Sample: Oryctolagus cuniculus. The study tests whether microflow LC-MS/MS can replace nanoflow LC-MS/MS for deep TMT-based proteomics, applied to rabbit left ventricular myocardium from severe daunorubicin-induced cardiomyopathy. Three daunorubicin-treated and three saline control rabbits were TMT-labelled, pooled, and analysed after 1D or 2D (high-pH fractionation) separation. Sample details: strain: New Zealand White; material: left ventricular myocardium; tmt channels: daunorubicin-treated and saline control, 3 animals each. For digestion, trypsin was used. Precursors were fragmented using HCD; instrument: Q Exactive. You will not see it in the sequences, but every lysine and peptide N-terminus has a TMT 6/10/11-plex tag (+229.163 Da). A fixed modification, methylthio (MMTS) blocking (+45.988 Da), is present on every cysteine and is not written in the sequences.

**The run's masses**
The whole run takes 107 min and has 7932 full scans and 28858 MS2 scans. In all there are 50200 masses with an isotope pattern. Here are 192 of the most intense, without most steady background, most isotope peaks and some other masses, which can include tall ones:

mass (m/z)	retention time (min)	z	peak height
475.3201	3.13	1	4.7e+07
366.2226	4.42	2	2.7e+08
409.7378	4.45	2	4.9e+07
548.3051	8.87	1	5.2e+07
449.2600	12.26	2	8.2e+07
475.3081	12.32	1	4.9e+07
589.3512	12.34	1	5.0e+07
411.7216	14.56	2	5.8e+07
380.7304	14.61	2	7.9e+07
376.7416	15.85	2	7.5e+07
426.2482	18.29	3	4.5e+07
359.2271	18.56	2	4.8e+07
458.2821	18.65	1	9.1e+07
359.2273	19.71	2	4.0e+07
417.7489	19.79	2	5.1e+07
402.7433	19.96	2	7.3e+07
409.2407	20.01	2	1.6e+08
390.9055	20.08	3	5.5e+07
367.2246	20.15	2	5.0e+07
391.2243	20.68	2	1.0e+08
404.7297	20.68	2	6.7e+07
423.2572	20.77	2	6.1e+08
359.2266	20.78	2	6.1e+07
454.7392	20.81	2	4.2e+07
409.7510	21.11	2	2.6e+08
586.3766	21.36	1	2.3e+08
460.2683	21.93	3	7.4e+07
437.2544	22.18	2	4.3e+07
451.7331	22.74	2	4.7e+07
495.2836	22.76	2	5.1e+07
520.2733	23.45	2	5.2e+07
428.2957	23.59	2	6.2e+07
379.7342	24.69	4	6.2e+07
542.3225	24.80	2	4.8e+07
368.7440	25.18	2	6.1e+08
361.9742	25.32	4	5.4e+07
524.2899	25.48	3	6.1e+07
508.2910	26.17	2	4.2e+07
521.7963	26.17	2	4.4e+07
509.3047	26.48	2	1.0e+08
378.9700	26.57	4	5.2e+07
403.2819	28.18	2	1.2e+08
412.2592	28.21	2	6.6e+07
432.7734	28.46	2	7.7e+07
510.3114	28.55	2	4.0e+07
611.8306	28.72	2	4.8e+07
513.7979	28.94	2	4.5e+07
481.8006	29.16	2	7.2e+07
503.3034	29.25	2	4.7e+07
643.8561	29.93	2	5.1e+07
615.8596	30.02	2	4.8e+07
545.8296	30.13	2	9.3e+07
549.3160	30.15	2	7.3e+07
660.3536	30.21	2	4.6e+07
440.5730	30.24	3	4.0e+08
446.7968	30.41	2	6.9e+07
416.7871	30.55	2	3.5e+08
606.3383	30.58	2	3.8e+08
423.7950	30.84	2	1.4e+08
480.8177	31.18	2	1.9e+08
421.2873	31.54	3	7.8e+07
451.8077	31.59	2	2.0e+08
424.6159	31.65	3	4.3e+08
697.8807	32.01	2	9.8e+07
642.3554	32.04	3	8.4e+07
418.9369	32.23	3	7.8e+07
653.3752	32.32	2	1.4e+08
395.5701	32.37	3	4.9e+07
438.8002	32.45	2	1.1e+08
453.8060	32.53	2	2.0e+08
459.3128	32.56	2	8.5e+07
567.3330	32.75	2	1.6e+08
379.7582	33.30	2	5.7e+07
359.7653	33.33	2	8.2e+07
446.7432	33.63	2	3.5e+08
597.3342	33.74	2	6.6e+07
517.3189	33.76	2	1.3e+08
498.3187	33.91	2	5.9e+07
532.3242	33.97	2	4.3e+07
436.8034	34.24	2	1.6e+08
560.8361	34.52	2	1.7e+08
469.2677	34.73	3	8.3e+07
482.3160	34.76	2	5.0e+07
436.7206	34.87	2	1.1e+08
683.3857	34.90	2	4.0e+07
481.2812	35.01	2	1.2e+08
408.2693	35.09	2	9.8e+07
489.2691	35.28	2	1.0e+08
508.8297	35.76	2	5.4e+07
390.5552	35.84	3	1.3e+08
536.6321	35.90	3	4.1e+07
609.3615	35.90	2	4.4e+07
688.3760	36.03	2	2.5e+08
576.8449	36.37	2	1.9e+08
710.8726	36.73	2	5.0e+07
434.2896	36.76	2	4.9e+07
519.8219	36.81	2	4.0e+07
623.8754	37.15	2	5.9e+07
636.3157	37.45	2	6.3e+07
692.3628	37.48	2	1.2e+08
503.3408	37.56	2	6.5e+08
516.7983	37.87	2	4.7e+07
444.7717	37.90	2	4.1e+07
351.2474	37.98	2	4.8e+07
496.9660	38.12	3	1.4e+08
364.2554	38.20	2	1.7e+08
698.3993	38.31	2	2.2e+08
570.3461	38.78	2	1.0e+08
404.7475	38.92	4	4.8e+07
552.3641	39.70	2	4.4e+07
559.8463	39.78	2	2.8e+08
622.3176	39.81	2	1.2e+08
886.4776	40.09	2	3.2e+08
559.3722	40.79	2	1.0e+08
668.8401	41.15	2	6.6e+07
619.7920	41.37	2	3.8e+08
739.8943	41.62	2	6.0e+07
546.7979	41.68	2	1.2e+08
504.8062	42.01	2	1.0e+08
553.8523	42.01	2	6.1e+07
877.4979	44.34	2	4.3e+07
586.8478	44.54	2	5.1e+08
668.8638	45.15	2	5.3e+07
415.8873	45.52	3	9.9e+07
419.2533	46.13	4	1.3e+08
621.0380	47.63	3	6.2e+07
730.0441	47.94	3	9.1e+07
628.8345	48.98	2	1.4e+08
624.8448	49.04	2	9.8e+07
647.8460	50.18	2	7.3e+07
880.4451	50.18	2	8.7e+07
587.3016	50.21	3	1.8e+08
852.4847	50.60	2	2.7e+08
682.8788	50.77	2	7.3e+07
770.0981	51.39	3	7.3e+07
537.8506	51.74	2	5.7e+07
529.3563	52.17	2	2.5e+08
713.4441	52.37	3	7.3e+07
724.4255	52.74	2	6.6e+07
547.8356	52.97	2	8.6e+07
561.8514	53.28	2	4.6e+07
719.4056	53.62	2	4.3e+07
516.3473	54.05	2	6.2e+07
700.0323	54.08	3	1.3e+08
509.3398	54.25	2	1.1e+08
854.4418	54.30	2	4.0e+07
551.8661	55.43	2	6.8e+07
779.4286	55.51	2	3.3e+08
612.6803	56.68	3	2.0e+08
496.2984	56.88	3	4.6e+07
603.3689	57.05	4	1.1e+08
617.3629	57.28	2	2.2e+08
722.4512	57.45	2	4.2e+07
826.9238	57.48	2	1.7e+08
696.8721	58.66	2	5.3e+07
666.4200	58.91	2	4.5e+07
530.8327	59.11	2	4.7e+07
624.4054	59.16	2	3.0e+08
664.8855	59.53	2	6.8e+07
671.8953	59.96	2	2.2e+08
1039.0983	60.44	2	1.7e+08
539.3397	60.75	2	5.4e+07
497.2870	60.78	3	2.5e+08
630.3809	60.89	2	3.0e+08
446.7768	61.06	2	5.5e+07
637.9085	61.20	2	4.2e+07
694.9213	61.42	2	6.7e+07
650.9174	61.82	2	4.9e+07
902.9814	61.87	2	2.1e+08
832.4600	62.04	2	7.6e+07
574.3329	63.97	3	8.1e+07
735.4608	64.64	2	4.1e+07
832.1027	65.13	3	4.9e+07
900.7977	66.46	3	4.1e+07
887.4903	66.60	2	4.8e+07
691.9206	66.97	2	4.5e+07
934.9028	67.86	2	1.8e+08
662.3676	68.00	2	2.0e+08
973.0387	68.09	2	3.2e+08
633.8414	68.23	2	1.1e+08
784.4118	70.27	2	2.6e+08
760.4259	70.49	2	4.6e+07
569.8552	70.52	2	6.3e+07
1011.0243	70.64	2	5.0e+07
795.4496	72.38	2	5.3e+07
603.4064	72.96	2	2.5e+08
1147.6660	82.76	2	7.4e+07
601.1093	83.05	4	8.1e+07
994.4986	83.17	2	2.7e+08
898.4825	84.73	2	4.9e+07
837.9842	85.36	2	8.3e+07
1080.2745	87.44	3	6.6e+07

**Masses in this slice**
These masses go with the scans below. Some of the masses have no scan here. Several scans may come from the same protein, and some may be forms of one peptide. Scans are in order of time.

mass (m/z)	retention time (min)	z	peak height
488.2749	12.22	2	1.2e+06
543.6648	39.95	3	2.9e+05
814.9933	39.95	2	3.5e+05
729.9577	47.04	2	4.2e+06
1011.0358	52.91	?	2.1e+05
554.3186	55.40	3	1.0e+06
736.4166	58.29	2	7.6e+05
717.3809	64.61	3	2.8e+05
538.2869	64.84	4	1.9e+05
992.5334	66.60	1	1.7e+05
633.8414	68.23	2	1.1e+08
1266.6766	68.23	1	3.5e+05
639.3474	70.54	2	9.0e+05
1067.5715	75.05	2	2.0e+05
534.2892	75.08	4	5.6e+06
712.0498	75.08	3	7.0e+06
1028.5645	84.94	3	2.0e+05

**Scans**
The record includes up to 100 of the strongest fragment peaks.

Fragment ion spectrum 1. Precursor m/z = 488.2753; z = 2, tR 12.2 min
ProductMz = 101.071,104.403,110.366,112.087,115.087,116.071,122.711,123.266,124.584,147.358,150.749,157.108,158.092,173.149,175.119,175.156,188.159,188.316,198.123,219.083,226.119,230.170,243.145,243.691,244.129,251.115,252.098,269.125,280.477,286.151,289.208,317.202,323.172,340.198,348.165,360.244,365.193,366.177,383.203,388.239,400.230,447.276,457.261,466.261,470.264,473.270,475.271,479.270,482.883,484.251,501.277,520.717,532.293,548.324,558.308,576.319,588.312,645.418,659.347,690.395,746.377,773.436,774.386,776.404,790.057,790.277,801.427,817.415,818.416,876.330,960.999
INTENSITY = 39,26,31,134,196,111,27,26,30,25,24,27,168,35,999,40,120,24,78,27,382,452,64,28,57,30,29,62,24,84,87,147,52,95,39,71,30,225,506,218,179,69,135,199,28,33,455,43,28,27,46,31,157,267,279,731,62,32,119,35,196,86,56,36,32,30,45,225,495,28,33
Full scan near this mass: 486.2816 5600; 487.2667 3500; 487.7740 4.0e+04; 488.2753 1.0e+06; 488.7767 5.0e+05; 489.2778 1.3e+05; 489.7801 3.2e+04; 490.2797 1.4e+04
Peptide candidates:
1. SASTPQR (possible, 60%)
Protein: BCL2 like 13 (BCL2L13, G1TB74), if the peptide is right
Peaks accounted for: y1 (175.119); y3 (400.230); y4 (501.277); y5 (588.312); y6 (659.347); b1 (317.202); b2 (388.239); b3 (475.271); b4 (576.319); b6 (801.427); y1-H2O (157.108); y1-NH3 (158.092); y2-NH3 (286.151); y3-NH3 (383.203); y4-NH3 (484.251); b3-H2O (457.261); b4-H2O (558.308); a1 (289.208); a2 (360.244); a3 (447.276); a4 (548.324); a6 (773.436); prec-H2O++ (479.270); int PQ-CO (198.123); int PQ (226.119); immonium Q (101.071); immonium R-NH3 (112.087); tag ion (230.170)

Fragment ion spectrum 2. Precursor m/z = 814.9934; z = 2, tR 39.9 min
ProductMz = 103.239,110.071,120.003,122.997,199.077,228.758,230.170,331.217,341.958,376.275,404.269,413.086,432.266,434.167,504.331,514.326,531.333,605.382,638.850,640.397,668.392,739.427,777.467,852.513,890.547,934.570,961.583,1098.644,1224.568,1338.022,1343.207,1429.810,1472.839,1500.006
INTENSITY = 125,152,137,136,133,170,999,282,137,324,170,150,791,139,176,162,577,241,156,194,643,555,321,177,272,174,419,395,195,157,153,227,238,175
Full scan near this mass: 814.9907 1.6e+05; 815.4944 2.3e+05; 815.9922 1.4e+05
Peptide candidates:
1. TTVHAITATQK (confident, 99%)
Protein: Glyceraldehyde-3-phosphate dehydrogenase (GAPDH, P46406)
Peaks accounted for: y1 (376.275); y2 (504.331); y3 (605.382); y5 (777.467); y6 (890.547); y7 (961.583); y8 (1098.644); b1 (331.217); b2 (432.266); b3 (531.333); b4 (668.392); b5 (739.427); b6 (852.513); a2 (404.269); a4 (640.397); immonium H (110.071); tag ion (230.170)

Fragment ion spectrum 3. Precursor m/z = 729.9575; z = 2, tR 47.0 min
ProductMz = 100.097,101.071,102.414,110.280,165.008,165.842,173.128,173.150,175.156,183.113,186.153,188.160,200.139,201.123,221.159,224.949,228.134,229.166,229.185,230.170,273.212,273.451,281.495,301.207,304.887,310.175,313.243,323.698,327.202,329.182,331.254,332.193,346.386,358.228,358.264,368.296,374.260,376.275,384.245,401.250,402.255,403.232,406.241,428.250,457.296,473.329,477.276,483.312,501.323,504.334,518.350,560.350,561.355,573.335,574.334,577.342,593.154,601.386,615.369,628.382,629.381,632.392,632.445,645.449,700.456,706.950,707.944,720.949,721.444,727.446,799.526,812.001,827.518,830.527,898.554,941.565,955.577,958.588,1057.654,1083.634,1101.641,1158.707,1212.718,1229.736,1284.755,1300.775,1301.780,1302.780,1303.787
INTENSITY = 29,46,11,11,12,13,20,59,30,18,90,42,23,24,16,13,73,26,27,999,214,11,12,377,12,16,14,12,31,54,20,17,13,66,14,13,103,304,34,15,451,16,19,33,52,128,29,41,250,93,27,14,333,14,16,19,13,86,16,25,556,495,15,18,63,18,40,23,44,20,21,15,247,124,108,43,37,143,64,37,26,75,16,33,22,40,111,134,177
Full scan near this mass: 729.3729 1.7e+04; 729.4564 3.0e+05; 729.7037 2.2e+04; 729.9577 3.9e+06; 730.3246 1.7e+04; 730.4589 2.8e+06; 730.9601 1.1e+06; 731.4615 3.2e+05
Peptide candidates:
1. ATVQVVAGQK (confident, 99%)
Protein: Kininogen 1 (KNG1, A0A5F9CHF0)
Peaks accounted for: y1 (376.275); y2 (504.334); y3 (561.355); y4 (632.392); y6 (830.527); y7 (958.588); y8 (1057.654); y9 (1158.707); b1 (301.207); b2 (402.255); b3 (501.323); b4 (629.381); b6 (827.518); b7 (898.554); b8 (955.577); b9 (1083.634); y1-H2O (358.264); y4-NH3 (615.369); y7-NH3 (941.565); b2-H2O (384.245); b3-H2O (483.312); a1 (273.212); a2 (374.260); a3 (473.329); a4 (601.386); a6 (799.526); prec-H2O++ (720.949); prec-NH3++ (721.444); int TV-CO (173.128); int TV-H2O (183.113); int VQ-CO (200.139); int TV (201.123); int VQ (228.134); int VQV (327.202); int TVQ (329.182); int TVQV (428.250); immonium Q (101.071); tag ion (230.170)

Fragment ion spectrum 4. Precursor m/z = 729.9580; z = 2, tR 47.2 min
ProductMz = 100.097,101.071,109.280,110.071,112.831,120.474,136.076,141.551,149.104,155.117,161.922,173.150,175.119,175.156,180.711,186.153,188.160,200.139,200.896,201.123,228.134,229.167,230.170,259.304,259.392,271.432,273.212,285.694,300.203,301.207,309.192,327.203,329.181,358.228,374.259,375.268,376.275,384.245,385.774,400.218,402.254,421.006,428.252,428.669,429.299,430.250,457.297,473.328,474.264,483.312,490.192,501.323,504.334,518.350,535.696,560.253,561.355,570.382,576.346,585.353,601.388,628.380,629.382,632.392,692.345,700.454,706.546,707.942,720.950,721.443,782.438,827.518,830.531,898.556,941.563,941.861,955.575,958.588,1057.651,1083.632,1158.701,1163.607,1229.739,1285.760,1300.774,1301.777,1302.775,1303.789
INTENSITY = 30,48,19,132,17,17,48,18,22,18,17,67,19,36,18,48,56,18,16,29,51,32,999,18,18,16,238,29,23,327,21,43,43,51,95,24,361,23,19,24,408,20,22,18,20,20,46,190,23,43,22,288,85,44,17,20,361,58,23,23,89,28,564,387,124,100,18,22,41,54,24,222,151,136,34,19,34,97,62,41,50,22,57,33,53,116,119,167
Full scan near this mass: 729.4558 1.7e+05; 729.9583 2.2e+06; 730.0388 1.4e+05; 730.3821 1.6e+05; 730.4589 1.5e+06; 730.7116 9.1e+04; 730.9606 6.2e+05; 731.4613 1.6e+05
The same precursor as scan 3 and at about the same time. Recurring here: that scan's y1, y2, y3, y4, y6, y7, y8 and y9.
Peptide candidates:
1. ATVQVVAGQK (confident, 99%)
Protein: Kininogen 1 (KNG1, A0A5F9CHF0)
Peaks accounted for: y1 (376.275); y2 (504.334); y3 (561.355); y4 (632.392); y6 (830.531); y7 (958.588); y8 (1057.651); y9 (1158.701); b1 (301.207); b2 (402.254); b3 (501.323); b4 (629.382); b6 (827.518); b7 (898.556); b8 (955.575); b9 (1083.632); y7-NH3 (941.563); b2-H2O (384.245); b3-H2O (483.312); a1 (273.212); a2 (374.259); a3 (473.328); a4 (601.388); prec-H2O++ (720.950); prec-NH3++ (721.443); int VQ-CO (200.139); int TV (201.123); int VQ (228.134); int VQV (327.203); int TVQ (329.181); int TVQV (428.252); immonium Q (101.071); tag ion (230.170)

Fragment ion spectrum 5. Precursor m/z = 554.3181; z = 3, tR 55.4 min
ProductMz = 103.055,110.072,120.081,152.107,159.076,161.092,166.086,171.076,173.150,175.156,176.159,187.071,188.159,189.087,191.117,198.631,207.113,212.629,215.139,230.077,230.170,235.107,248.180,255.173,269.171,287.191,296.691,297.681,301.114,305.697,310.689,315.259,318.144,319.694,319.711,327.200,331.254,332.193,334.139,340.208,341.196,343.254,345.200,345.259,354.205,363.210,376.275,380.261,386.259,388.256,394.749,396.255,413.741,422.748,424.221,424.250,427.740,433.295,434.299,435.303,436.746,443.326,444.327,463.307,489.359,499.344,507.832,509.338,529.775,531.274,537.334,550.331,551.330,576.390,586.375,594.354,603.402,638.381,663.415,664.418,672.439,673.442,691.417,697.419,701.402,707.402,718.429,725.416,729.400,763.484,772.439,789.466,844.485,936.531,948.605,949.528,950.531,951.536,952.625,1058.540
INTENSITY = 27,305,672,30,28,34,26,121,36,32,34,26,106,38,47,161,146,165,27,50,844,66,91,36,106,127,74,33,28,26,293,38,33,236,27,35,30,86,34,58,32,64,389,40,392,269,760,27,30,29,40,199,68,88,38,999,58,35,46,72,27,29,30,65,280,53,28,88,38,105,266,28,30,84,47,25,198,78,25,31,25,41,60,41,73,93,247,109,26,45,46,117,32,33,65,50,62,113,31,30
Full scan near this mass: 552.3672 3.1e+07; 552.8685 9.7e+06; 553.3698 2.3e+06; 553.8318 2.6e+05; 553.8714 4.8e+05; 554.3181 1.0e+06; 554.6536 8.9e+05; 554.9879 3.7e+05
Peptide candidates:
1. GHLTSFADNLK (confident, 99%)
Protein: Apolipoprotein A-IV (APOA4, B7NZM0)
Peaks accounted for: y1 (376.275); y2 (489.359); y3 (603.402); y4 (718.429); y5 (789.466); y6 (936.531); b1 (287.191); b2 (424.250); b2++ (212.629); b3 (537.334); b3++ (269.171); b4 (638.381); b4++ (319.694); b5 (725.416); b5++ (363.210); b6++ (436.746); b8 (1058.540); b8++ (529.775); y3-NH3 (586.375); y4-NH3 (701.402); y5-NH3 (772.439); b4-H2O++ (310.689); b5-H2O (707.402); b5-H2O++ (354.205); b6-H2O++ (427.740); a2 (396.255); a3 (509.338); a5 (697.419); int AD-CO (159.076); int TS-CO (161.092); int TS-H2O (171.076); int AD (187.071); int TS (189.087); int SF-CO (207.113); int LT (215.139); int DN (230.077); int SF (235.107); int ADN (301.114); int FAD (334.139); immonium H (110.072); immonium F (120.081); tag ion (230.170)

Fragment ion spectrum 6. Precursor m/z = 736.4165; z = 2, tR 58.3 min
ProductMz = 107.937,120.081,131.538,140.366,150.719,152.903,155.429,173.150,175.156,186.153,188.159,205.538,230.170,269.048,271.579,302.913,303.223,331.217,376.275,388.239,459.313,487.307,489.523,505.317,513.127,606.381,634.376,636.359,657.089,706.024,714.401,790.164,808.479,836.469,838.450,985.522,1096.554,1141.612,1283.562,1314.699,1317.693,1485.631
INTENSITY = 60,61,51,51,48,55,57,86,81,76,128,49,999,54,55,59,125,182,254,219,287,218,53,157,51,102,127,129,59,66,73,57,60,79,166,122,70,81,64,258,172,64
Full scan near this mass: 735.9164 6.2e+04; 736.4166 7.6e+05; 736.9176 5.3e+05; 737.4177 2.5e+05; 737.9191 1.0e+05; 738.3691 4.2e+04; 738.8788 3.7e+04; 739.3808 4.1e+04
Peptide candidates:
1. TGVFTTMEK (confident, 99%)
Protein: Glyceraldehyde-3-phosphate dehydrogenase (GAPDH, P46406)
Peaks accounted for: y1 (376.275); y2 (505.317); y3 (636.359); y5 (838.450); y6 (985.522); y8 (1141.612); b1 (331.217); b2 (388.239); b3 (487.307); b4 (634.376); b6 (836.469); b8 (1096.554); a1 (303.223); a3 (459.313); a4 (606.381); a6 (808.479); immonium F (120.081); tag ion (230.170)

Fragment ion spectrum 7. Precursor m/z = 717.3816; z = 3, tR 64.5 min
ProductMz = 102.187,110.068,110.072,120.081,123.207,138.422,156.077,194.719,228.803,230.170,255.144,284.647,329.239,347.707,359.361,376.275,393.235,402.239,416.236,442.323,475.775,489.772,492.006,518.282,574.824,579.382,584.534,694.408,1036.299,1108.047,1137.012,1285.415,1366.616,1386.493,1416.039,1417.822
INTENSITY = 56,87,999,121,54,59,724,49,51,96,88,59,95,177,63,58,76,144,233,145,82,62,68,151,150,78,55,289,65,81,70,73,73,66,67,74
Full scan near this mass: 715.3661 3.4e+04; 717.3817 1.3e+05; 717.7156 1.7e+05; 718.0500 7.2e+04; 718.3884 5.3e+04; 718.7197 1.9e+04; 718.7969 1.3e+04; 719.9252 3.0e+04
Peptide candidates:
1. VIHDHFGIVEGLM[Oxidation]TTVH (confident, 99%)
Protein: Glyceraldehyde-3-phosphate dehydrogenase (GAPDH, P46406)
Peaks accounted for: y1 (156.077); y2 (255.144); b1 (329.239); b2 (442.323); b3 (579.382); b4 (694.408); b4++ (347.707); b5++ (416.236); b6++ (489.772); b7++ (518.282); b8++ (574.824); immonium H (110.072); immonium F (120.081); tag ion (230.170)

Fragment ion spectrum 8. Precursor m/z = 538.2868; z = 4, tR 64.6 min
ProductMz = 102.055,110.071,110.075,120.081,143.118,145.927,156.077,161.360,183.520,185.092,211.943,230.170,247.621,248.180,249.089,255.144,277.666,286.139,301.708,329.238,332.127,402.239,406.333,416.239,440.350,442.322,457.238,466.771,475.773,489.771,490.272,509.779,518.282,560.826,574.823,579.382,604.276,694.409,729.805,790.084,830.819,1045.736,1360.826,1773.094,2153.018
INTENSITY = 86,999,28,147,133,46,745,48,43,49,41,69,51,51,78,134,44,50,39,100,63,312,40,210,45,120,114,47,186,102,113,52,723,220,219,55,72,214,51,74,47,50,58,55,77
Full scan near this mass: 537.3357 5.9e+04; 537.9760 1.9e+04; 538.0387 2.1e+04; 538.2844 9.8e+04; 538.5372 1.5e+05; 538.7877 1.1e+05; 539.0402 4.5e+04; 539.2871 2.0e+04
The same neutral mass as scan 7, in a different charge state and at about the same time. The peaks in common include that scan's b3, b4, b5++, b6++, b7++, b8++, y1 and y2.
Peptide candidates:
1. VIHDHFGIVEGLM[Oxidation]TTVH (confident, 99%)
Protein: Glyceraldehyde-3-phosphate dehydrogenase (GAPDH, P46406)
Peaks accounted for: y1 (156.077); y2 (255.144); y4 (457.238); y5 (604.276); b1 (329.238); b2 (442.322); b3 (579.382); b4 (694.409); b5++ (416.239); b6++ (489.771); b7++ (518.282); b8++ (574.823); int M[Oxidation]T (249.089); int VEG (286.139); immonium E (102.055); immonium H (110.071); immonium F (120.081); tag ion (230.170); b6++ isotope (490.272)

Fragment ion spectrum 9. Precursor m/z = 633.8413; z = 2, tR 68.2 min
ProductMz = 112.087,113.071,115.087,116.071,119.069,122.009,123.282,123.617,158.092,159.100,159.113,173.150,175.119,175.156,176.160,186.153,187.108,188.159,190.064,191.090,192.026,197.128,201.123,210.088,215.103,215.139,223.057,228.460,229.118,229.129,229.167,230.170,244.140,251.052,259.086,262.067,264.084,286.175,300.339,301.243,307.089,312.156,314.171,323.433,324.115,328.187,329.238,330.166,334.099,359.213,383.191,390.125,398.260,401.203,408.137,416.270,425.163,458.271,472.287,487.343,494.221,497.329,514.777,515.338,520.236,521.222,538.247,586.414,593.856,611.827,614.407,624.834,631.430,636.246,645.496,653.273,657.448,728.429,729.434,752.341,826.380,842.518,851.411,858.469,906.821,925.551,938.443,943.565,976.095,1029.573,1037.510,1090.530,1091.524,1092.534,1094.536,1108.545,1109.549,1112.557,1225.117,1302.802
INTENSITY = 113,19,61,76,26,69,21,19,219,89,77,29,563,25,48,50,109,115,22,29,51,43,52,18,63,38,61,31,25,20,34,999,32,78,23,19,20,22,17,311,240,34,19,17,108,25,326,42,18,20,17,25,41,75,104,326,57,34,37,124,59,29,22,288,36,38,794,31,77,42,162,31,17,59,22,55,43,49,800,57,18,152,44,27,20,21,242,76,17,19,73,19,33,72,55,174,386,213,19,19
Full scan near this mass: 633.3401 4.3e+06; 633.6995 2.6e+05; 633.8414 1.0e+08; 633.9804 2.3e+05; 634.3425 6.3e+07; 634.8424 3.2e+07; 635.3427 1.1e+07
Peptide candidates:
1. VSVVDLTCR (confident, 99%)
Protein: Glyceraldehyde-3-phosphate dehydrogenase (GAPDH, P46406)
Peaks accounted for: y1 (175.119); y2 (324.115); y3 (425.163); y4 (538.247); y5 (653.273); y6 (752.341); y7 (851.411); y8 (938.443); b1 (329.238); b2 (416.270); b3 (515.338); b4 (614.407); b5 (729.434); b6 (842.518); b7 (943.565); y1-NH3 (158.092); y2-NH3 (307.089); y3-NH3 (408.137); y4-H2O (520.236); y4-NH3 (521.222); y5-NH3 (636.246); b2-H2O (398.260); b3-H2O (497.329); b7-H2O (925.551); a1 (301.243); a3 (487.343); a4 (586.414); prec-H2O++ (624.834); int SV-CO (159.113); int SV (187.108); int LT-H2O (197.128); int DL-CO (201.123); int VD (215.103); int LT (215.139); int TC-CO (223.057); int DL (229.118); int TC (251.052); int SVV (286.175); int DLT-H2O (312.156); int VVD (314.171); int VDL (328.187); int DLT (330.166); int SVVD (401.203); immonium R-NH3 (112.087); tag ion (230.170)

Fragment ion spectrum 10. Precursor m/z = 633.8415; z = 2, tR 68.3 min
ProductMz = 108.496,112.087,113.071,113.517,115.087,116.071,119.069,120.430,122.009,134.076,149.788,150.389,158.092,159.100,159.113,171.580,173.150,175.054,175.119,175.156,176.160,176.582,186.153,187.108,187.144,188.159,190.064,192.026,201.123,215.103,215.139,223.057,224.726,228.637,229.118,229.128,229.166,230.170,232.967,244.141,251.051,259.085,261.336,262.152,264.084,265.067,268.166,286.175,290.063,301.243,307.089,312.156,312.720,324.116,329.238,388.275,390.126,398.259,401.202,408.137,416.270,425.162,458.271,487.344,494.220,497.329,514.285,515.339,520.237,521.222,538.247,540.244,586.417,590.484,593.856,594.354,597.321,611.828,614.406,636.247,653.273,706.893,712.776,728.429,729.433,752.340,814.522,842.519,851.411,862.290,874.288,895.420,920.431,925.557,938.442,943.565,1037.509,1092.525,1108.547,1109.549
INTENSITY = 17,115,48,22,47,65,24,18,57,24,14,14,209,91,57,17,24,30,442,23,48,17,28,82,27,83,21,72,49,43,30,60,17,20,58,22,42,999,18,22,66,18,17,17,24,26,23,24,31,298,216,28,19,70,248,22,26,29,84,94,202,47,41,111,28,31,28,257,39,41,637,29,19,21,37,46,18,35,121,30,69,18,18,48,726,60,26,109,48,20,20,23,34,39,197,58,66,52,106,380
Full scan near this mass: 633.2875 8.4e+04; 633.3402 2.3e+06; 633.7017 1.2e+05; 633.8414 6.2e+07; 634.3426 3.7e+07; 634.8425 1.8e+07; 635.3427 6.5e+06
Same precursor as scan 9 and at about the same time. The peaks in common include scan 9's y1, y2, y3, y4, y5, y6, y7 and y8.
Peptide candidates:
1. VSVVDLTCR (confident, 99%)
Protein: Glyceraldehyde-3-phosphate dehydrogenase (GAPDH, P46406)
Peaks accounted for: y1 (175.119); y2 (324.116); y3 (425.162); y4 (538.247); y5 (653.273); y6 (752.340); y7 (851.411); y8 (938.442); b1 (329.238); b2 (416.270); b3 (515.339); b4 (614.406); b5 (729.433); b6 (842.519); b7 (943.565); y1-NH3 (158.092); y2-NH3 (307.089); y3-NH3 (408.137); y4-H2O (520.237); y4-NH3 (521.222); y5-NH3 (636.247); y8-H2O (920.431); b2-H2O (398.259); b3-H2O (497.329); b7-H2O (925.557); a1 (301.243); a2 (388.275); a3 (487.344); a6 (814.522); int SV-CO (159.113); int SV (187.108); int LT-CO (187.144); int DL-CO (201.123); int VD (215.103); int LT (215.139); int TC-CO (223.057); int DL (229.118); int TC (251.051); int SVV-H2O (268.166); int SVV (286.175); int SVVD (401.202); immonium R-NH3 (112.087); tag ion (230.170)

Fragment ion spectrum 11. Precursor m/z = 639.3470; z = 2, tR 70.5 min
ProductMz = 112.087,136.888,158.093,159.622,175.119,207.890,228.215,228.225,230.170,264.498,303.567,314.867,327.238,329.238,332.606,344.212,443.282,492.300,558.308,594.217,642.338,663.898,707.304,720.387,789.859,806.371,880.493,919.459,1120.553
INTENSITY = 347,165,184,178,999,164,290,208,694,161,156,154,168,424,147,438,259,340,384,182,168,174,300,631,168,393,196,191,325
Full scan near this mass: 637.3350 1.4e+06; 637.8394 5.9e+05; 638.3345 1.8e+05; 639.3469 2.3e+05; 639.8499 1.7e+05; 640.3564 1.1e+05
Peptide candidates:
1. NVDCVLLAR (confident, 99%)
Protein: S-methyl-5'-thioadenosine phosphorylase (MTAP, G1T2Z8)
Peaks accounted for: y1 (175.119); y6 (720.387); b1 (344.212); b2 (443.282); b3 (558.308); b4 (707.304); b5 (806.371); b6 (919.459); y1-NH3 (158.093); immonium R-NH3 (112.087); tag ion (230.170)

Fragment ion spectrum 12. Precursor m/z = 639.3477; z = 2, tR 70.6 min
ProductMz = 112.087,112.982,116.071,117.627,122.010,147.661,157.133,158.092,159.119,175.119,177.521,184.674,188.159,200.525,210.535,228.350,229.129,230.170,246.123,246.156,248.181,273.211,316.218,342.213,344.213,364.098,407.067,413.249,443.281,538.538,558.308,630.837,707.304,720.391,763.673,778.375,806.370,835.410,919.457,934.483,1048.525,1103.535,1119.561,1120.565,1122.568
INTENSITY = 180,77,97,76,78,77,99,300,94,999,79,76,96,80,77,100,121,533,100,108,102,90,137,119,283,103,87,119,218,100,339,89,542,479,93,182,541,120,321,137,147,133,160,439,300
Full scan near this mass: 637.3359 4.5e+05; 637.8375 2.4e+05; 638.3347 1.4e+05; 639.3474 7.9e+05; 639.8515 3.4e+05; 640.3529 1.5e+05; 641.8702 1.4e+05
Same precursor as scan 11 and at about the same time. The peaks in common include that scan's b1, b2, b3, b4, b5, b6, y1 and y6.
Peptide candidates:
1. NVDCVLLAR (confident, 99%)
Protein: S-methyl-5'-thioadenosine phosphorylase (MTAP, G1T2Z8)
Peaks accounted for: y1 (175.119); y2 (246.156); y6 (720.391); y7 (835.410); y8 (934.483); b1 (344.213); b2 (443.281); b3 (558.308); b4 (707.304); b5 (806.370); b6 (919.457); y1-NH3 (158.092); y2-NH3 (229.129); y3-NH3 (342.213); a1 (316.218); a5 (778.375); prec-NH3++ (630.837); int VDC (364.098); immonium R-NH3 (112.087); tag ion (230.170)

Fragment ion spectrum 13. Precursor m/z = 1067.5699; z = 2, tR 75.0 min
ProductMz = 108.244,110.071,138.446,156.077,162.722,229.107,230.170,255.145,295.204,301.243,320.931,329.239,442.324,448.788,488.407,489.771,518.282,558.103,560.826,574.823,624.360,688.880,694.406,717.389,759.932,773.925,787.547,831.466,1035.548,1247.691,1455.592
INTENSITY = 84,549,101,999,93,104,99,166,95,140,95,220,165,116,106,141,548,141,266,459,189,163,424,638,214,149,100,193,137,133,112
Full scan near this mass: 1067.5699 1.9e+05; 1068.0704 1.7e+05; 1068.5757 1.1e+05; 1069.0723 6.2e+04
Compared with scan 8, this peptide measures about 15.99 Da lighter. The peaks in common include scan 8's b1, b2, b4, b8++, y1 and y2.
Peptide candidates:
1. VIHDHFGIVEGLMTTVH (confident, 99%)
Protein: Glyceraldehyde-3-phosphate dehydrogenase (GAPDH, P46406)
Peaks accounted for: y1 (156.077); y2 (255.145); b1 (329.239); b2 (442.324); b4 (694.406); b5 (831.466); b7 (1035.548); b8++ (574.823); b9 (1247.691); b9++ (624.360); b10++ (688.880); b11++ (717.389); b12++ (773.925); a1 (301.243); immonium H (110.071); tag ion (230.170)

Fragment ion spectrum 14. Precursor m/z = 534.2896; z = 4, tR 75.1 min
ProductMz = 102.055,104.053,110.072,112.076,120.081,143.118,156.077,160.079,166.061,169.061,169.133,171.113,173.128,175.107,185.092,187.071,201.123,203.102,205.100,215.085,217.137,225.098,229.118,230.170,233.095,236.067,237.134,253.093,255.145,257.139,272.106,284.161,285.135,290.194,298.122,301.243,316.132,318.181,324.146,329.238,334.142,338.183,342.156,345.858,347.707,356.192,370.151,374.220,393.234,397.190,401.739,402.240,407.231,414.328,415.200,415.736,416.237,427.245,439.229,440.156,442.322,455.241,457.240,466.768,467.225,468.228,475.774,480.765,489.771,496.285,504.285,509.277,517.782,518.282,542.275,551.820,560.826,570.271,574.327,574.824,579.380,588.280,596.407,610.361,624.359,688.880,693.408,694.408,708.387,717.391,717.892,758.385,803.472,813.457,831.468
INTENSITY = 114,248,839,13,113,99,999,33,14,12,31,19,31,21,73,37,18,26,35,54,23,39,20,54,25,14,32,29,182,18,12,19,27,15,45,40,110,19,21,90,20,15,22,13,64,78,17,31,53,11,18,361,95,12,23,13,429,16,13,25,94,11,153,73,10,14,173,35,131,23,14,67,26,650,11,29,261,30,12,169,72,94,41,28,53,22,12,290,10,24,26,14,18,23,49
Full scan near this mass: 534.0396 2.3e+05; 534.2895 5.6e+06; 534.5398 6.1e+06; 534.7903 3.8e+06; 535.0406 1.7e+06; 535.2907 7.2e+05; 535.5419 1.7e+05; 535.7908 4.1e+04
Same neutral mass as scan 13, in a different charge state and at about the same time. Shared peaks include that scan's b4, b5, b8++, b9++, b10++, b11++, y1 and y2.
Peptide candidates:
1. VIHDHFGIVEGLMTTVH (confident, 99%)
Protein: Glyceraldehyde-3-phosphate dehydrogenase (GAPDH, P46406)
Peaks accounted for: y1 (156.077); y2 (255.145); y3 (356.192); y4 (457.240); y5 (588.280); y7 (758.385); b1 (329.238); b2 (442.322); b3 (579.380); b3++ (290.194); b4 (694.408); b4++ (347.707); b5 (831.468); b5++ (416.237); b6++ (489.771); b7++ (518.282); b7+++ (345.858); b8++ (574.824); b9++ (624.359); b10++ (688.880); b11++ (717.391); y2-H2O (237.134); y3-H2O (338.183); y4-H2O (439.229); y5-H2O (570.271); b5-H2O (813.457); b5-H2O++ (407.231); b6-H2O++ (480.765); b7-H2O++ (509.277); b11-H2O++ (708.387); a1 (301.243); a2 (414.328); a5 (803.472); int GI-CO (143.118); int EG-H2O (169.061); int GI (171.113); int TV-CO (173.128); int TT-CO (175.107); int TT-H2O (185.092); int EG (187.071); int TV (201.123); int TT (203.102); int MT-CO (205.100); int MT-H2O (215.085); int HD-CO (225.098); int VE (229.118); int MT (233.095); int HD (253.093); int HF-CO (257.139); int HF (285.135); int MTT-H2O (316.132); int FGI (318.181); int MTT (334.142); int HFG (342.156); int HFGI (455.241); immonium E (102.055); immonium M (104.053); immonium H (110.072); immonium F (120.081); tag ion (230.170); b11++ isotope (717.892)

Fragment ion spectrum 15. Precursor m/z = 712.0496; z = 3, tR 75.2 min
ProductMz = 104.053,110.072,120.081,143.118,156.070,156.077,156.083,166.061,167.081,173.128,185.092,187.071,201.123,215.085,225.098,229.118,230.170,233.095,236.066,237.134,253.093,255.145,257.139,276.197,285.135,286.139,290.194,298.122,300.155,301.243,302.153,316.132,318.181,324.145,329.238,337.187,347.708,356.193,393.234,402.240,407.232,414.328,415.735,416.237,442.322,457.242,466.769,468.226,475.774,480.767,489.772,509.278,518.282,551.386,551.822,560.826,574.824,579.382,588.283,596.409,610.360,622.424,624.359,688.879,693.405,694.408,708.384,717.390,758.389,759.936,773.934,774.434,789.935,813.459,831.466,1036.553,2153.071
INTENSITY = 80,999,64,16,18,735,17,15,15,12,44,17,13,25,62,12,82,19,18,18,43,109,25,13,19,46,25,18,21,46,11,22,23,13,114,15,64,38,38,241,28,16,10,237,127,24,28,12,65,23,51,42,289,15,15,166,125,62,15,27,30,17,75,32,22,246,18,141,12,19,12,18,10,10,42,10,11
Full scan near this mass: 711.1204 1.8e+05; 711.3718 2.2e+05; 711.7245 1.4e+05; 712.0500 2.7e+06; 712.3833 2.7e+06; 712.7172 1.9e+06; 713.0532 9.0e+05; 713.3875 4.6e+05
The same neutral mass as scan 13, in a different charge state and at about the same time. Shared peaks include that scan's b5, b8++, b9++, b10++, b11++, b12++, y1 and y2.
Peptide candidates:
1. VIHDHFGIVEGLMTTVH (confident, 99%)
Protein: Glyceraldehyde-3-phosphate dehydrogenase (GAPDH, P46406)
Peaks accounted for: y1 (156.077); y2 (255.145); y3 (356.193); y4 (457.242); y5 (588.283); y7 (758.389); b1 (329.238); b2 (442.322); b3 (579.382); b3++ (290.194); b4 (694.408); b4++ (347.708); b5 (831.466); b5++ (416.237); b6++ (489.772); b7++ (518.282); b8++ (574.824); b9++ (624.359); b10++ (688.879); b11++ (717.390); b12++ (773.934); y2-H2O (237.134); b5-H2O (813.459); b5-H2O++ (407.232); b6-H2O++ (480.767); b7-H2O++ (509.278); b11-H2O++ (708.384); a1 (301.243); a2 (414.328); a3 (551.386); int TV-CO (173.128); int EG (187.071); int TV (201.123); int MT-H2O (215.085); int HD-CO (225.098); int VE (229.118); int MT (233.095); int HD (253.093); int HF-CO (257.139); int HF (285.135); int VEG (286.139); int EGL (300.155); int GLM (302.153); int FGI (318.181); immonium M (104.053); immonium H (110.072); immonium F (120.081); tag ion (230.170); b12++ isotope (774.434)

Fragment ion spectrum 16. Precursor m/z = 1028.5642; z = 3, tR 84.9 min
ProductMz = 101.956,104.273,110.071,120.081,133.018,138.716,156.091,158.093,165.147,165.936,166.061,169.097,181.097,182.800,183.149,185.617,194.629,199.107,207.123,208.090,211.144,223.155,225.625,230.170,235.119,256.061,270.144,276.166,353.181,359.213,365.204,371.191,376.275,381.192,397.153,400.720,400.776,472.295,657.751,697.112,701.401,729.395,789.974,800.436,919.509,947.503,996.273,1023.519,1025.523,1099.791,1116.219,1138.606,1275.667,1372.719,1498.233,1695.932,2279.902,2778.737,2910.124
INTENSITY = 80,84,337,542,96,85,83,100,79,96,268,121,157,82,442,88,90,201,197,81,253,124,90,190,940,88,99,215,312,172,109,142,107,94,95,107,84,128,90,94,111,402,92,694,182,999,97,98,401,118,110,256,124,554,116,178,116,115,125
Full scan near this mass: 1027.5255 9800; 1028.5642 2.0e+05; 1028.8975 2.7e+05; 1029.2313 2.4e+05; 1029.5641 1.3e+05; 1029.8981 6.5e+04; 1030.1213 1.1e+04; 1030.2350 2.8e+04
Peptide candidates:
1. ELQEAFPTATAPLLPHITATSFLETR (probable, 90%)
Protein: BCL2 like 13 (BCL2L13, G1TB74)
Peaks accounted for: y2 (276.166); y9 (1025.523); y10 (1138.606); y11 (1275.667); y12 (1372.719); y15 (1695.932); b1 (359.213); b2 (472.295); b4 (729.395); b5 (800.436); b6 (947.503); y1-NH3 (158.093); a4 (701.401); a6 (919.509); int AP (169.097); int PT-H2O (181.097); int PL-CO (183.149); int PT (199.107); int PH-CO (207.123); int PL (211.144); int PH (235.119); int PTA (270.144); int LQE-H2O (353.181); int LQE (371.191); immonium H (110.071); immonium F (120.081); tag ion (230.170)

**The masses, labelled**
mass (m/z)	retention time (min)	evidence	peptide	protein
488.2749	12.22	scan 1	SASTPQR (uncertain)	BCL2L13, if the peptide is right
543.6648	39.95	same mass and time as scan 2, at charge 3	TTVHAITATQK	GAPDH
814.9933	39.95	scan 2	TTVHAITATQK	GAPDH
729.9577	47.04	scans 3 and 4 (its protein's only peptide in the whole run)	ATVQVVAGQK	KNG1 (rests on one peptide)
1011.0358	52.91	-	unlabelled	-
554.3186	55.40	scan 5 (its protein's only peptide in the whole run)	GHLTSFADNLK	APOA4 (rests on one peptide)
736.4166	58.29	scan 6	TGVFTTMEK	GAPDH
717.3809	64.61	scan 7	VIHDHFGIVEGLM[Oxidation]TTVH	GAPDH
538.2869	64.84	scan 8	VIHDHFGIVEGLM[Oxidation]TTVH	GAPDH
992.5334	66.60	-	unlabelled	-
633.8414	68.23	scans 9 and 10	VSVVDLTCR	GAPDH
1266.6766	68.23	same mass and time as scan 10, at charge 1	VSVVDLTCR	GAPDH
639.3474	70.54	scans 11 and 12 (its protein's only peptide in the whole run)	NVDCVLLAR	MTAP (rests on one peptide)
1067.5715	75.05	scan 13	VIHDHFGIVEGLMTTVH	GAPDH
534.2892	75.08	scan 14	VIHDHFGIVEGLMTTVH	GAPDH
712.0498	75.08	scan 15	VIHDHFGIVEGLMTTVH	GAPDH
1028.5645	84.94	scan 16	ELQEAFPTATAPLLPHITATSFLETR	BCL2L13

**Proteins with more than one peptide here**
- Scans 2, 6, 7, 8, 9, 10, 13, 14 and 15: 4 peptides of Glyceraldehyde-3-phosphate dehydrogenase (GAPDH, P46406). These scans cover residues 97-105, 161-184 and 238-246 of its 333 residues.